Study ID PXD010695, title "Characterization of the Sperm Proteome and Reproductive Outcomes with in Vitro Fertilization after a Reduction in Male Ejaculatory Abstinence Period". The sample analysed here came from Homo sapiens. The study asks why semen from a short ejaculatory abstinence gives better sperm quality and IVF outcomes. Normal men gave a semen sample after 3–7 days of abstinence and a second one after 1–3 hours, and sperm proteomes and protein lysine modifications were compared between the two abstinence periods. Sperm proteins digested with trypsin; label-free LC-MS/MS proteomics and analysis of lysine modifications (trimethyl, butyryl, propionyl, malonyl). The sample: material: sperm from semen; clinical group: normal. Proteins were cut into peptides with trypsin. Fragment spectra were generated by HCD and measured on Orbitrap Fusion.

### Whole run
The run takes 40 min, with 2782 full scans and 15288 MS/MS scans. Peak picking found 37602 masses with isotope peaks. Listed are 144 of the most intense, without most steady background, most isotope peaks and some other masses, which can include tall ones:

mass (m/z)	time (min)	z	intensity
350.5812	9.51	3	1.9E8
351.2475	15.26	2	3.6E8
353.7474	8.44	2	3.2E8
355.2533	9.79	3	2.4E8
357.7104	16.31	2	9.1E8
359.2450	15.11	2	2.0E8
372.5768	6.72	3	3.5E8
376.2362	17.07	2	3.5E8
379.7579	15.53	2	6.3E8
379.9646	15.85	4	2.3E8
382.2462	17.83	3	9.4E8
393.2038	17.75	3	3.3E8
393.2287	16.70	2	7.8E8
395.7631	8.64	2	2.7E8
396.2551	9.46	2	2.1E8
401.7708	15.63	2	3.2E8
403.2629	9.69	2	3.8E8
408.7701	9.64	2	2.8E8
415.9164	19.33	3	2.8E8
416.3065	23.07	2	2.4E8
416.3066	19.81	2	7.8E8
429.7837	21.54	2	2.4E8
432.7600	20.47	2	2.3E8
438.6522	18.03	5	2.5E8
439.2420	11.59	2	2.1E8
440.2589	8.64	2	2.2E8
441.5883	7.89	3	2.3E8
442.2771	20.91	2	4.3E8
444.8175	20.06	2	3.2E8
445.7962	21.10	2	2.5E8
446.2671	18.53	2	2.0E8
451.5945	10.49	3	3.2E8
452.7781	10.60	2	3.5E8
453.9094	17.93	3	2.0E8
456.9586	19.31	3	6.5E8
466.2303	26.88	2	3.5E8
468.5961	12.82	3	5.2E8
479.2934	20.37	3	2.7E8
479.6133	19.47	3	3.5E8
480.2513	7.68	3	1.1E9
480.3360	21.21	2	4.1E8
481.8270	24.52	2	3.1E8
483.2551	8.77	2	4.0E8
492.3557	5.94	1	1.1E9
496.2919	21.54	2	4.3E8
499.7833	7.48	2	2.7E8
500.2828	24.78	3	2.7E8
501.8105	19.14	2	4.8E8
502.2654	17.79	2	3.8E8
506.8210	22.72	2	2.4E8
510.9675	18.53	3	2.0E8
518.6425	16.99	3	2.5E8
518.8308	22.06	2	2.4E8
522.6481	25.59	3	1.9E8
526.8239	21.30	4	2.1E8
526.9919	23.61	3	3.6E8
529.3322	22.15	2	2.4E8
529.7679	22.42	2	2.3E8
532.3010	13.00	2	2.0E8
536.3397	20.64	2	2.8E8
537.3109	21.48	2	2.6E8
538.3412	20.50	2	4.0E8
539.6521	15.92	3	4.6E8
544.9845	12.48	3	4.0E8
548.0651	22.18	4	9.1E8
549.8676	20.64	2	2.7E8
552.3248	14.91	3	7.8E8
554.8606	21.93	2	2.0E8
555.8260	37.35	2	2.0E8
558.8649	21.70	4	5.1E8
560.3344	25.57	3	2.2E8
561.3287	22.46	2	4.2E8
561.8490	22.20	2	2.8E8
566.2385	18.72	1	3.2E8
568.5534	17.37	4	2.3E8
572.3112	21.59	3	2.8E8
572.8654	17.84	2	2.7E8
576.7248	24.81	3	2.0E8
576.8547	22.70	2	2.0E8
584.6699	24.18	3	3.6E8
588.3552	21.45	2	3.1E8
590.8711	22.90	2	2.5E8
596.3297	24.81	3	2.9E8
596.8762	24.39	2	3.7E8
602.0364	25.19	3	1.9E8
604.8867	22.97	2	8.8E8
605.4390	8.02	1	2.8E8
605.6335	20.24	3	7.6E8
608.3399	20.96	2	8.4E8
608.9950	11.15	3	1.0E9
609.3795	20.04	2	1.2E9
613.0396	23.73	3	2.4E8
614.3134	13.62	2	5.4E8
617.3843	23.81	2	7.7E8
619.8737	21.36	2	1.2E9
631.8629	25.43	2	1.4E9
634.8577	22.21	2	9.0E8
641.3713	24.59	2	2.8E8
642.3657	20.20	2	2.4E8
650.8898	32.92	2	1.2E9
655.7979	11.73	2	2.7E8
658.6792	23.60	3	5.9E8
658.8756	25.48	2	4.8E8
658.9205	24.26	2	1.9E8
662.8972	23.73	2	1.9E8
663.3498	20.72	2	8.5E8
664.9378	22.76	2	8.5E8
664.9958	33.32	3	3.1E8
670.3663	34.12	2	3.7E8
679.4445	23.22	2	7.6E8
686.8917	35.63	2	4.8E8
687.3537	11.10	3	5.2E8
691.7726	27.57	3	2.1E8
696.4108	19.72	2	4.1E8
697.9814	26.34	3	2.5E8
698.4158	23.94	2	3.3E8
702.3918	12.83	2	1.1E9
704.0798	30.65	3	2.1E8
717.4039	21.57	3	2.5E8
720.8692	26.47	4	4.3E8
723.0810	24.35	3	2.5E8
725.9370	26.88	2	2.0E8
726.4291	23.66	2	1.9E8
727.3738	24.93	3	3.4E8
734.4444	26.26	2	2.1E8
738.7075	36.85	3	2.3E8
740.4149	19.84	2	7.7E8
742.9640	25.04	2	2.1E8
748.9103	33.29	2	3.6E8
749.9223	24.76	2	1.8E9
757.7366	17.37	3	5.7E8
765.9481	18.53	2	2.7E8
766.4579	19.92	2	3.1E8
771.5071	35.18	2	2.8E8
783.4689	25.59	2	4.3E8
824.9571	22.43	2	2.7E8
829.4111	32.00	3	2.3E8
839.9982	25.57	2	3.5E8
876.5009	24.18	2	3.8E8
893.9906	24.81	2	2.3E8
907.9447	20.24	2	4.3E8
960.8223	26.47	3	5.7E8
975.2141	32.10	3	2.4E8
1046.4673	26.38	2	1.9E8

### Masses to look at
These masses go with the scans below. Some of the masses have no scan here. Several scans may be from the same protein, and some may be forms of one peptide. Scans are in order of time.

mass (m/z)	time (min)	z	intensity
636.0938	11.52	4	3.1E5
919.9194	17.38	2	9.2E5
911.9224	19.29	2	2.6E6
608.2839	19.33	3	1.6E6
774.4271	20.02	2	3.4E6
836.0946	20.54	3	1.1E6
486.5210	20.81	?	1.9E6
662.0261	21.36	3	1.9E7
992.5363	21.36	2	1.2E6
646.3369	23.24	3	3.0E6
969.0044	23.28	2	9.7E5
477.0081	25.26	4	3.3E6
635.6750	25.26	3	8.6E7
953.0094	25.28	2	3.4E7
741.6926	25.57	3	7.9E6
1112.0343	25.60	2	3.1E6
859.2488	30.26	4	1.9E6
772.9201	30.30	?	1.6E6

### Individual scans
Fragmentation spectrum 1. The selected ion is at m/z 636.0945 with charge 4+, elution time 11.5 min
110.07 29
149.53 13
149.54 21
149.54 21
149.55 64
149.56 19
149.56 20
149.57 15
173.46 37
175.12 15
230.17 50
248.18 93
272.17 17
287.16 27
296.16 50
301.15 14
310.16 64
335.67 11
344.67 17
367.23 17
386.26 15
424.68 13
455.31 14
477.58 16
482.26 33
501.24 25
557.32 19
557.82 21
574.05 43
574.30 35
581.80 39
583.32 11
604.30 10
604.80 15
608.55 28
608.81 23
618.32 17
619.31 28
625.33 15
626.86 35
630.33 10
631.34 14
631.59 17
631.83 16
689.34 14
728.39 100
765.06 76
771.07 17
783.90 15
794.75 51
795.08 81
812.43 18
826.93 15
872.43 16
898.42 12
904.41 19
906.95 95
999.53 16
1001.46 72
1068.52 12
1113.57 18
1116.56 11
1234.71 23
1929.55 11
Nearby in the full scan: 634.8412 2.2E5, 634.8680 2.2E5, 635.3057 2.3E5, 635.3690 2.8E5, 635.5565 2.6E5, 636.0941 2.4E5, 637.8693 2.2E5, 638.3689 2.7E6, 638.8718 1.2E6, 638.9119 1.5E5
Fragment ions: -
Peptide candidates: no reliable match

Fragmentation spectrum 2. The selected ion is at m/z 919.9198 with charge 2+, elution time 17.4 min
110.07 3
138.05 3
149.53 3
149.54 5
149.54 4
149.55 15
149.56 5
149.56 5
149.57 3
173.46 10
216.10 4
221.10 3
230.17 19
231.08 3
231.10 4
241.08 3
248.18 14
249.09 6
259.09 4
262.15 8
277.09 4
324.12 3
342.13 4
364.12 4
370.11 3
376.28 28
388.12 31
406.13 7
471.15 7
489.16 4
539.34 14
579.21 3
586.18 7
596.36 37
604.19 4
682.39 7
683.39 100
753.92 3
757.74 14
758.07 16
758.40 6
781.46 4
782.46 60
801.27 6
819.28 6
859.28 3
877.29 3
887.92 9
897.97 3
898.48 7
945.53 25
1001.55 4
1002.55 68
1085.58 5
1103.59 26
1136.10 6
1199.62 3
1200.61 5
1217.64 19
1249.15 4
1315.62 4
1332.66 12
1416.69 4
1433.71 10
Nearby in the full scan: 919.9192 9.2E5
Fragment ions: {"683.39": "y4", "1002.55": "y7", "782.46": "y5", "596.36": "y3", "388.12": "b3-H2O", "376.28": "y1", "1103.59": "y8", "945.53": "y6", "1217.64": "y9", "230.17": "intact tag", "539.34": "y2", "1332.66": "y10", "1433.71": "y11", "887.92": "precursor-CH4SO++", "406.13": "b3", "249.09": "int. M[+15.9949]T", "819.28": "b7-H2O", "1085.58": "y8-H2O", "1200.61": "y9-NH3", "216.10": "int. NT", "604.19": "b5-H2O", "259.09": "b2", "364.12": "int. M[+15.9949]TD", "231.10": "a2", "342.13": "b3-CH4SO", "277.09": "int. EM[+15.9949]", "489.16": "b4-H2O", "1416.69": "y11-NH3", "1199.62": "y9-H2O", "231.08": "int. M[+15.9949]T-H2O", "877.29": "b8-NH3", "241.08": "b2-H2O", "221.10": "int. M[+15.9949]T-CO"}
Peptide candidates:
* EEM[+15.9949]TDNTGYVSGYK[+229.1629] - secure
From: Tubulin polymerization-promoting protein family member 2 (TPPP2, P59282)

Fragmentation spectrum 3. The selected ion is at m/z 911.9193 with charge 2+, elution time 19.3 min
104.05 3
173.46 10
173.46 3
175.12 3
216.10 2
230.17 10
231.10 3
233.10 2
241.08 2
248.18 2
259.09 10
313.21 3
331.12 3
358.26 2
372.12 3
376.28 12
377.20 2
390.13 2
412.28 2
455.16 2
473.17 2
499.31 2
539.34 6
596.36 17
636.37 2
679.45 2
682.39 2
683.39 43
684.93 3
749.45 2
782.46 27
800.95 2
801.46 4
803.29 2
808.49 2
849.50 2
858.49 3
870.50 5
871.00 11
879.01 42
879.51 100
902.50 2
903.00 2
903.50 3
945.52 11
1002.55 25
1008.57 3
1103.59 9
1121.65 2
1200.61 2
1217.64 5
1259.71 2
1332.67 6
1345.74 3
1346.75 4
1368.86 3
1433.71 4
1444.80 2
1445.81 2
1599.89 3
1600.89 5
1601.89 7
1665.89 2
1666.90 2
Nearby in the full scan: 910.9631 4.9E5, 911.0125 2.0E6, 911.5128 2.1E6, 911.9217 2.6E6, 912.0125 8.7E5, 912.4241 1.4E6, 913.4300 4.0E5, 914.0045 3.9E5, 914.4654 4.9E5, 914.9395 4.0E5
Relative to scan 2, this peptide measures about 16.00 Da lighter. Shared peaks include scan 2's y4, y5, y6, y7, y8, y9, y10 and y11. Moved by the same mass: that scan's b3 to 390.13.
Fragment ions: {"683.39": "y4", "782.46": "y5", "1002.55": "y7", "596.36": "y3", "376.28": "y1", "945.52": "y6", "259.09": "b2", "230.17": "intact tag", "1103.59": "y8", "539.34": "y2", "1332.67": "y10", "1217.64": "y9", "1433.71": "y11", "231.10": "a2", "104.05": "M immonium", "372.12": "b3-H2O", "331.12": "int. TDN", "358.26": "y1-H2O", "473.17": "b4-H2O", "233.10": "int. MT", "390.13": "b3", "216.10": "int. NT", "241.08": "b2-H2O", "803.29": "b7-H2O", "1200.61": "y9-NH3"}
Peptide candidates:
* EEMTDNTGYVSGYK[+229.1629] - secure
From: Tubulin polymerization-promoting protein family member 2 (TPPP2, P59282)

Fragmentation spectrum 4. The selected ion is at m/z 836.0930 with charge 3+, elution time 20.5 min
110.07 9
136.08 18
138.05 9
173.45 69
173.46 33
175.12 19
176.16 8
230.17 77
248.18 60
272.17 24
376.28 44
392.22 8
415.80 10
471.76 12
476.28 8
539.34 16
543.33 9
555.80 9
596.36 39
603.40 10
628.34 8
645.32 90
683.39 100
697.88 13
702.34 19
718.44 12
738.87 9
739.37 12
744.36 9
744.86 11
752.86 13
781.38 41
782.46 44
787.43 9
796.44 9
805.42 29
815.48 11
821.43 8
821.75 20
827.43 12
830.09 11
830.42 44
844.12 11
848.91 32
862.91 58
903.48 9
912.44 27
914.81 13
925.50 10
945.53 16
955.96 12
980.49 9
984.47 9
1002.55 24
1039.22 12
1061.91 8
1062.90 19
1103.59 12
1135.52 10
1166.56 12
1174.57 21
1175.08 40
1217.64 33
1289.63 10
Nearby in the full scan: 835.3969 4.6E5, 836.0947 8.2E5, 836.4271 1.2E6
Compared with scan 3, the neutral mass is about 683.43 Da heavier. Shared peaks include scan 3's y2, y3, y4, y5, y6, y7, y8 and y9.
Fragment ions: {"683.39": "y4", "645.32": "b10++", "230.17": "intact tag", "862.91": "b14++", "376.28": "y1", "782.46": "y5", "830.42": "precursor-NH3+++", "781.38": "b13++", "596.36": "y3", "1217.64": "y9", "912.44": "b15++", "1002.55": "y7", "702.34": "b11++", "136.08": "Y immonium", "945.53": "y6", "539.34": "y2", "752.86": "b12++", "955.96": "b16++", "471.76": "b7++", "1103.59": "y8", "830.09": "precursor-H2O+++", "744.86": "b12-NH3++ iso1", "925.50": "b7-NH3", "1289.63": "b10", "796.44": "b6-NH3", "984.47": "b17++", "744.36": "b12-NH3++"}
Peptide candidates:
* [+229.1629]-GIAGREEMTDNTGYVSGYK[+229.1629] - secure
From: Tubulin polymerization-promoting protein family member 2 (TPPP2, P59282)

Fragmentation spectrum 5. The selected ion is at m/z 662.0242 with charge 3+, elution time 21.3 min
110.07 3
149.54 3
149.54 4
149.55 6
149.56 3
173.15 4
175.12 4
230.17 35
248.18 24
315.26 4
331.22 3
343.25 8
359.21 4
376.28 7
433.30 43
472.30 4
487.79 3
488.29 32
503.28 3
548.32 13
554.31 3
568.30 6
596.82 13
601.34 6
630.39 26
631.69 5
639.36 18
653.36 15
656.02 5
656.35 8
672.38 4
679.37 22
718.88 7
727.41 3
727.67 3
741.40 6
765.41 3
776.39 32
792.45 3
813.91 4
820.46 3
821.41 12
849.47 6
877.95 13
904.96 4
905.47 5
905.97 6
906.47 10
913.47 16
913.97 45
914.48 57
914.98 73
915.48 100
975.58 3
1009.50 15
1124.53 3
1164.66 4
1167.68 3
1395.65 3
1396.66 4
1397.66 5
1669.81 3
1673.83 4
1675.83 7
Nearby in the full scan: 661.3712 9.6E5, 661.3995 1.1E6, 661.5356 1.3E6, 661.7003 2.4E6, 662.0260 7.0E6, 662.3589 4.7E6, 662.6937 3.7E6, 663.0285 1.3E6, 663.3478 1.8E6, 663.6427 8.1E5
Fragment ions: {"433.30": "y2", "230.17": "intact tag", "488.29": "b4++", "776.39": "b9++", "679.37": "y4", "653.36": "b7++", "1009.50": "y7", "596.82": "b6++", "548.32": "y3", "821.41": "y10++", "656.35": "precursor-NH3+++", "343.25": "b1", "718.88": "b8++", "376.28": "y1", "849.47": "y6", "741.40": "y9++", "568.30": "b5++", "656.02": "precursor-H2O+++", "315.26": "a1", "792.45": "y5", "975.58": "b4", "503.28": "b2", "1124.53": "y8"}
Peptide candidates:
* [+229.1629]-LC[+57.0215]K[+229.1629]DC[+57.0215]GIMDGK[+229.1629] - secure
From: Tubulin polymerization-promoting protein family member 2 (TPPP2, P59282)

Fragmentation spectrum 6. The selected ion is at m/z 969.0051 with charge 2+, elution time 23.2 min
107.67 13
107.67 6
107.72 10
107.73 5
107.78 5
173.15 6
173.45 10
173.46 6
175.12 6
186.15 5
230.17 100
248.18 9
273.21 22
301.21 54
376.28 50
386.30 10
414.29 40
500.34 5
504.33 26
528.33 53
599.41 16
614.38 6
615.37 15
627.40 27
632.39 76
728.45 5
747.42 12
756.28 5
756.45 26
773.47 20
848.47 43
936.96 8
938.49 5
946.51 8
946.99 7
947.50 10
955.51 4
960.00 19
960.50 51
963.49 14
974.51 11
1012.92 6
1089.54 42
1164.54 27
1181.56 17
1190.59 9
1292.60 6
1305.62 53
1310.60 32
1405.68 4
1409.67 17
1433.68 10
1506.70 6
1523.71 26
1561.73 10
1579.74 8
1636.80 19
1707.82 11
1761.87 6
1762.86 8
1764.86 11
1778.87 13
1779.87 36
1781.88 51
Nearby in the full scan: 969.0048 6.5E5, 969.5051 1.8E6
Fragment ions: {"230.17": "intact tag", "632.39": "y3", "301.21": "b1", "528.33": "b3", "1305.62": "b9", "960.50": "precursor-NH3++", "376.28": "y1", "848.47": "y5", "1089.54": "b7", "414.29": "b2", "1310.60": "y8", "627.40": "b4", "1164.54": "y7-NH3", "756.45": "b5", "504.33": "y2", "1523.71": "y10", "273.21": "a1", "960.00": "precursor-H2O++", "1636.80": "y11", "1181.56": "y7", "1409.67": "y9", "599.41": "a4", "615.37": "y3-NH3", "963.49": "y6", "747.42": "y4", "974.51": "b6", "386.30": "a2", "1561.73": "b11", "1433.68": "b10", "1190.59": "b8", "1506.70": "y10-NH3", "1292.60": "y8-H2O", "614.38": "y3-H2O", "500.34": "a3", "728.45": "a5", "1405.68": "a10"}
Peptide candidates:
* [+229.1629]-ALNVEW[+31.9898]DTDQQK[+229.1629] - probable
From: Leucine-rich repeat-containing protein 37B (LRRC37B, Q96QE4)

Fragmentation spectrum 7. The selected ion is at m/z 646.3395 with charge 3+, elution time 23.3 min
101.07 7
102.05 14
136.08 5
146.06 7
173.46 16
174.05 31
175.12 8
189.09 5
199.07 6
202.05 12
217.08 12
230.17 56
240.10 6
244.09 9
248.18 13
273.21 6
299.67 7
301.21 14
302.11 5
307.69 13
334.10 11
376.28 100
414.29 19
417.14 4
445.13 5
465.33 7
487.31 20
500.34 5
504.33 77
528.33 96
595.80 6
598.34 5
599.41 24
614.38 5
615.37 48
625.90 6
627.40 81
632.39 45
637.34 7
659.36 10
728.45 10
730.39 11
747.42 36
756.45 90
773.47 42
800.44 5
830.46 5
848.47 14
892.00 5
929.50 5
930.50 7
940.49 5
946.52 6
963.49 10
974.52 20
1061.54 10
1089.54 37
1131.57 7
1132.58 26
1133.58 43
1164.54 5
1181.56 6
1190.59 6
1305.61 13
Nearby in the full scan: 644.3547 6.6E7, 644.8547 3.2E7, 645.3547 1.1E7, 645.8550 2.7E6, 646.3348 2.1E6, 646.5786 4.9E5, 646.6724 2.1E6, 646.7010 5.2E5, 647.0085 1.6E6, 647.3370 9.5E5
The same neutral mass as scan 6, at another charge and at about the same time. Shared peaks include scan 6's b9, y1, y2, y3, y4, y5, y6 and y7.
Fragment ions: {"376.28": "y1", "528.33": "b3", "756.45": "b5", "627.40": "b4", "504.33": "y2", "230.17": "intact tag", "615.37": "y3-NH3", "632.39": "y3", "1089.54": "b7", "747.42": "y4", "599.41": "a4", "974.52": "b6", "487.31": "y2-NH3", "414.29": "b2", "301.21": "b1", "848.47": "y5", "102.05": "E immonium", "1305.61": "b9", "217.08": "int. DT", "730.39": "y4-NH3", "334.10": "int. W[+31.9898]D", "1061.54": "a7", "963.49": "y6", "728.45": "a5", "244.09": "int. DQ", "101.07": "Q immonium", "946.52": "a6", "1181.56": "y7", "1190.59": "b8", "273.21": "a1", "199.07": "int. DT-H2O", "830.46": "y5-H2O", "189.09": "int. DT-CO", "500.34": "a3", "614.38": "y3-H2O", "1164.54": "y7-NH3"}
Peptide candidates:
* [+229.1629]-ALNVEW[+31.9898]DTDQQK[+229.1629] - probable
From: Leucine-rich repeat-containing protein 37B (LRRC37B, Q96QE4)

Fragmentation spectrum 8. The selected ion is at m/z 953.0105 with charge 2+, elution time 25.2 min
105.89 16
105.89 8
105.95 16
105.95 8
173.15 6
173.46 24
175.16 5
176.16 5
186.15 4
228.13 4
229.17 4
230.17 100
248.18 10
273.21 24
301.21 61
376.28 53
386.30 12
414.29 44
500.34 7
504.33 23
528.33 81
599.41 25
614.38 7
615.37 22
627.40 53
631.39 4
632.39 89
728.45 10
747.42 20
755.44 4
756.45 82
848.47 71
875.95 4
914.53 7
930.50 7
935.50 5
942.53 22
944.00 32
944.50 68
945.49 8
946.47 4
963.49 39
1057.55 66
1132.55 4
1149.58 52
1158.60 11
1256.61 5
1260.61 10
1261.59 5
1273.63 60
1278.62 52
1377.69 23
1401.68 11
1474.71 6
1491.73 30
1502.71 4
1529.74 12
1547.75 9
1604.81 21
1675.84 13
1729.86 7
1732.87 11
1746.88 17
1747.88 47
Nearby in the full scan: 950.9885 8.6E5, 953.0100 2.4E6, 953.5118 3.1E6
Compared with scan 6, this peptide measures about 31.99 Da lighter. The peaks in common include scan 6's b4, b5, y1, y2, y3, y4, y5 and y6. Shifted by that mass: that scan's b6 to 942.53, b7 to 1057.55, b8 to 1158.60, b9 to 1273.63, b10 to 1401.68.
Fragment ions: {"230.17": "intact tag", "632.39": "y3", "756.45": "b5", "528.33": "b3", "848.47": "y5", "944.50": "precursor-NH3++", "1057.55": "b7", "301.21": "b1", "1273.63": "b9", "627.40": "b4", "376.28": "y1", "1278.62": "y8", "1149.58": "y7", "414.29": "b2", "963.49": "y6", "944.00": "precursor-H2O++", "1491.73": "y10", "599.41": "a4", "273.21": "a1", "504.33": "y2", "1377.69": "y9", "942.53": "b6", "615.37": "y3-NH3", "1604.81": "y11", "747.42": "y4", "386.30": "a2", "1529.74": "b11", "1401.68": "b10", "1158.60": "b8", "1260.61": "y8-H2O", "728.45": "a5", "945.49": "y6-H2O", "914.53": "a6", "614.38": "y3-H2O", "500.34": "a3", "1474.71": "y10-NH3", "1261.59": "y8-NH3", "946.47": "y6-NH3", "1132.55": "y7-NH3", "228.13": "int. LN"}
Peptide candidates:
* [+229.1629]-ALNVEWDTDQQK[+229.1629] - secure
From: Leucine-rich repeat-containing protein 37B (LRRC37B, Q96QE4)

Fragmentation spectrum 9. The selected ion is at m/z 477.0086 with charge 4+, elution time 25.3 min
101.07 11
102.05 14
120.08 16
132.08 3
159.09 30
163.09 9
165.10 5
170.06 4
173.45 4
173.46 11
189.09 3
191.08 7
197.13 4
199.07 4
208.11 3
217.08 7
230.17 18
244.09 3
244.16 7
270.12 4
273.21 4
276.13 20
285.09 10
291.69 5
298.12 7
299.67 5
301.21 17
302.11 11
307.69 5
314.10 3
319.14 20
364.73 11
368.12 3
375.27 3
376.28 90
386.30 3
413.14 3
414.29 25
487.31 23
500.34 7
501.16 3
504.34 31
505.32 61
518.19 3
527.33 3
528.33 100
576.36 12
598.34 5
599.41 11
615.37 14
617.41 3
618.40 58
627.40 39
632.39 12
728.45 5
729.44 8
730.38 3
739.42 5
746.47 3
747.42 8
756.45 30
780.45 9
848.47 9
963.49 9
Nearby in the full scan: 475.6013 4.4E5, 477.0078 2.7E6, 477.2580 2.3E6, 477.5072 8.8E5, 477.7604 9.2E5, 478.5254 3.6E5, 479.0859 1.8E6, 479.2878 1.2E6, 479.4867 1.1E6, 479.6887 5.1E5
The same neutral mass as scan 8, at another charge and at about the same time. Recurring here: scan 8's b4, b5, y1, y2, y3, y4, y5 and y6.
Fragment ions: {"528.33": "b3", "376.28": "y1", "627.40": "b4", "504.34": "y2", "159.09": "W immonium", "756.45": "b5", "414.29": "b2", "487.31": "y2-NH3", "230.17": "intact tag", "301.21": "b1", "102.05": "E immonium", "615.37": "y3-NH3", "632.39": "y3", "101.07": "Q immonium", "599.41": "a4", "302.11": "int. WD", "848.47": "y5", "963.49": "y6", "747.42": "y4", "500.34": "a3", "217.08": "int. DT", "244.16": "y2-NH3++", "739.42": "b5-NH3", "728.45": "a5", "199.07": "int. DT-H2O", "273.21": "a1", "189.09": "int. DT-CO", "244.09": "int. DQ", "518.19": "int. WDTD", "386.30": "a2"}
Peptide candidates:
* [+229.1629]-ALNVEWDTDQQK[+229.1629] - secure
From: Leucine-rich repeat-containing protein 37B (LRRC37B, Q96QE4)

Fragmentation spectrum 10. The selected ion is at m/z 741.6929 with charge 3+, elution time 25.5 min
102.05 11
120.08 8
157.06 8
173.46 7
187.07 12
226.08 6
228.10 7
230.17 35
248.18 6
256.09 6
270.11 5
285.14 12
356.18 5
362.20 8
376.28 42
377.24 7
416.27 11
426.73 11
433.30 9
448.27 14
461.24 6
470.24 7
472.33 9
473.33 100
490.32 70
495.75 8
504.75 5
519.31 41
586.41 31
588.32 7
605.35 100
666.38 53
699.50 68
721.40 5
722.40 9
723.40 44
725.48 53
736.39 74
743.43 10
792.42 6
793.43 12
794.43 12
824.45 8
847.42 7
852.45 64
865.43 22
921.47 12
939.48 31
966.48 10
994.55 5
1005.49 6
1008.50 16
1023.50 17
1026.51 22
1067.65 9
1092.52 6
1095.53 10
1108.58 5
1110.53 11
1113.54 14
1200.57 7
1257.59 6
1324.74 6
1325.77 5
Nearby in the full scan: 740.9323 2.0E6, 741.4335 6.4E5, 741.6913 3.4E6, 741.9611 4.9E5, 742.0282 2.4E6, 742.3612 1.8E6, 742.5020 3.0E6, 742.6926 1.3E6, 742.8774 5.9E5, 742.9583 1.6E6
Fragment ions: {"605.35": "y3", "736.39": "y4", "490.32": "y2", "852.45": "b6", "666.38": "b4", "723.40": "b5", "376.28": "y1", "519.31": "b3", "230.17": "intact tag", "939.48": "b7", "865.43": "y5", "1026.51": "b8", "1023.50": "y7", "1008.50": "b8-H2O", "448.27": "b2", "1113.54": "b9", "187.07": "int. GE", "921.47": "b7-H2O", "102.05": "E immonium", "1110.53": "y8", "1095.53": "b9-H2O", "966.48": "y6", "120.08": "F immonium", "824.45": "a6", "588.32": "y3-NH3", "847.42": "y5-H2O", "1200.57": "b10", "377.24": "b1", "1005.49": "y7-H2O", "1257.59": "b11", "1092.52": "y8-H2O"}
Peptide candidates:
* [+229.1629]-FAAFGESSSSGTEMN[+0.9840]NK[+229.1629] - secure
From: Tubulin polymerization-promoting protein family member 2 (TPPP2, P59282)

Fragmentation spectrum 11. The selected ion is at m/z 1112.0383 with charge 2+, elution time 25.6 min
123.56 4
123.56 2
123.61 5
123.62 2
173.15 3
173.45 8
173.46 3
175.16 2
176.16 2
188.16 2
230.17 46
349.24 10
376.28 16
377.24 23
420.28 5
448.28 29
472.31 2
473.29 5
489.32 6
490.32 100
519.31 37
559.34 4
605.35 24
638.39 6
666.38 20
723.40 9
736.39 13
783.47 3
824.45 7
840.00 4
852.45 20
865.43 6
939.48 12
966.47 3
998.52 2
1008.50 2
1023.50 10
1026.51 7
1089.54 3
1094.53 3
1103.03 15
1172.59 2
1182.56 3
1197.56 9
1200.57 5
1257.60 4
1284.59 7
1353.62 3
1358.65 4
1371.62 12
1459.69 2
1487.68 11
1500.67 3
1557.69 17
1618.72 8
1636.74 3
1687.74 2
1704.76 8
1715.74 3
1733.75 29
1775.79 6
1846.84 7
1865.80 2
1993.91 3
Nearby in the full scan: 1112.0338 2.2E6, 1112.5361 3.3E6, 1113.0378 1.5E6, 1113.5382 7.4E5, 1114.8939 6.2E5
Same neutral mass as scan 10, in a different charge state and at about the same time. The peaks in common include that scan's b11, y1, y2, y3, y4, y5, y6 and y7.
Fragment ions: {"490.32": "y2", "230.17": "intact tag", "519.31": "b3", "448.28": "b2", "1733.75": "b15", "605.35": "y3", "377.24": "b1", "666.38": "b4", "852.45": "b6", "1557.69": "y13", "376.28": "y1", "1103.03": "precursor-H2O++", "736.39": "y4", "1371.62": "y11", "939.48": "b7", "1487.68": "b13", "349.24": "a1", "1023.50": "y7", "723.40": "b5", "1197.56": "y9", "1704.76": "y14", "1618.72": "b14", "1846.84": "y16", "1284.59": "y10", "1026.51": "b8", "824.45": "a6", "865.43": "y5", "1775.79": "y15", "638.39": "a4", "1200.57": "b10", "420.28": "a2", "473.29": "y2-NH3", "1358.65": "b12", "1257.60": "b11", "966.47": "y6", "1715.74": "b15-H2O", "1182.56": "b10-H2O", "1500.67": "y12", "1353.62": "y11-H2O", "1008.50": "b8-H2O", "1459.69": "a13", "1687.74": "y14-NH3", "472.31": "y2-H2O", "1172.59": "a10", "998.52": "a8"}
Peptide candidates:
* [+229.1629]-FAAFGESSSSGTEMN[+0.9840]NK[+229.1629] - secure
From: Tubulin polymerization-promoting protein family member 2 (TPPP2, P59282)

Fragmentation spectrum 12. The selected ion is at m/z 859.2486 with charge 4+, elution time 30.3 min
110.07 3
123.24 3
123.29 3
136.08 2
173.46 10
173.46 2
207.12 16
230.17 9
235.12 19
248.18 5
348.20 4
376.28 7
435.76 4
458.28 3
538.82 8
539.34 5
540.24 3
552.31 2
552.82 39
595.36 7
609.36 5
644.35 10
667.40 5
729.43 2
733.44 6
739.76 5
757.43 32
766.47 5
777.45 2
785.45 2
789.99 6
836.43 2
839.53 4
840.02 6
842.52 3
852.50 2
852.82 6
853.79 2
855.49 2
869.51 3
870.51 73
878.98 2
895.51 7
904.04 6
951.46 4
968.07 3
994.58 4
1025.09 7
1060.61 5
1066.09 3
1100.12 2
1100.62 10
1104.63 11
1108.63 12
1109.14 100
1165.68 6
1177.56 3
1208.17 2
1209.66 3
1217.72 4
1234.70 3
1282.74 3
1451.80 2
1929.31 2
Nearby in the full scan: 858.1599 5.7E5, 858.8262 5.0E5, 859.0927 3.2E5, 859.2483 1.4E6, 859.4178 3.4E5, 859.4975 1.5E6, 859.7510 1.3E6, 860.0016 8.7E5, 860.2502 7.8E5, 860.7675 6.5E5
Fragment ions: {"1109.14": "y15++", "870.51": "b6", "552.82": "b8++", "757.43": "b5", "235.12": "int. PH", "207.12": "int. PH-CO", "1104.63": "b8", "1100.62": "y15-NH3++", "644.35": "b4", "230.17": "intact tag", "895.51": "y5", "376.28": "y1", "1025.09": "y13++", "1165.68": "y16++", "840.02": "y10++ iso1", "733.44": "y8++", "789.99": "y9++", "904.04": "y11++", "667.40": "y3", "1060.61": "y14++", "609.36": "b9++", "766.47": "y4", "739.76": "y15+++", "539.34": "y2", "994.58": "y6", "348.20": "int. IPH", "1217.72": "b9", "839.53": "y10++", "968.07": "y12++", "110.07": "H immonium", "1282.74": "y18++", "842.52": "a6", "540.24": "int. PANQE", "458.28": "b2", "855.49": "y18+++", "136.08": "Y immonium", "777.45": "y16+++", "729.43": "a5", "878.98": "b14++", "852.50": "b6-H2O"}
Peptide candidates:
* [+229.1629]-LDGEIIPHIPANQEVLNK[+229.1629]VEVQYK[+229.1629] - secure
From: Adenylosuccinate synthetase isozyme 2 (ADSS2, P30520)

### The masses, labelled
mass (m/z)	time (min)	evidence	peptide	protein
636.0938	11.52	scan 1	unassigned	-
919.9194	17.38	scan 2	EEM[+15.9949]TDNTGYVSGYK[+229.1629]	TPPP2
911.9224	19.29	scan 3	EEMTDNTGYVSGYK[+229.1629]	TPPP2
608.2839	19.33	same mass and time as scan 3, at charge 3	EEMTDNTGYVSGYK[+229.1629]	TPPP2
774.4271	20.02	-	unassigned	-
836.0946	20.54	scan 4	[+229.1629]-GIAGREEMTDNTGYVSGYK[+229.1629]	TPPP2
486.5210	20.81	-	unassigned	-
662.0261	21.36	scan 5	[+229.1629]-LC[+57.0215]K[+229.1629]DC[+57.0215]GIMDGK[+229.1629]	TPPP2
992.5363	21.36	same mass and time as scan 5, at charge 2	[+229.1629]-LC[+57.0215]K[+229.1629]DC[+57.0215]GIMDGK[+229.1629]	TPPP2
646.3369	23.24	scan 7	[+229.1629]-ALNVEW[+31.9898]DTDQQK[+229.1629]	LRRC37B
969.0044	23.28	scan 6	[+229.1629]-ALNVEW[+31.9898]DTDQQK[+229.1629]	LRRC37B
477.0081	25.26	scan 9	[+229.1629]-ALNVEWDTDQQK[+229.1629]	LRRC37B
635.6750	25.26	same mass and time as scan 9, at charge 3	[+229.1629]-ALNVEWDTDQQK[+229.1629]	LRRC37B
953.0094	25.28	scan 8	[+229.1629]-ALNVEWDTDQQK[+229.1629]	LRRC37B
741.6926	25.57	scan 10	[+229.1629]-FAAFGESSSSGTEMN[+0.9840]NK[+229.1629]	TPPP2
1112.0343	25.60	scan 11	[+229.1629]-FAAFGESSSSGTEMN[+0.9840]NK[+229.1629]	TPPP2
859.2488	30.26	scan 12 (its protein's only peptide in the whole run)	[+229.1629]-LDGEIIPHIPANQEVLNK[+229.1629]VEVQYK[+229.1629]	ADSS2 (rests on one peptide)
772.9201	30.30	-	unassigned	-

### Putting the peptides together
- Scans 2, 3, 4, 5, 10 and 11: 4 peptides of Tubulin polymerization-promoting protein family member 2 (TPPP2, P59282). These scans cover residues 12-28, 33-43 and 142-160 of its 170 residues.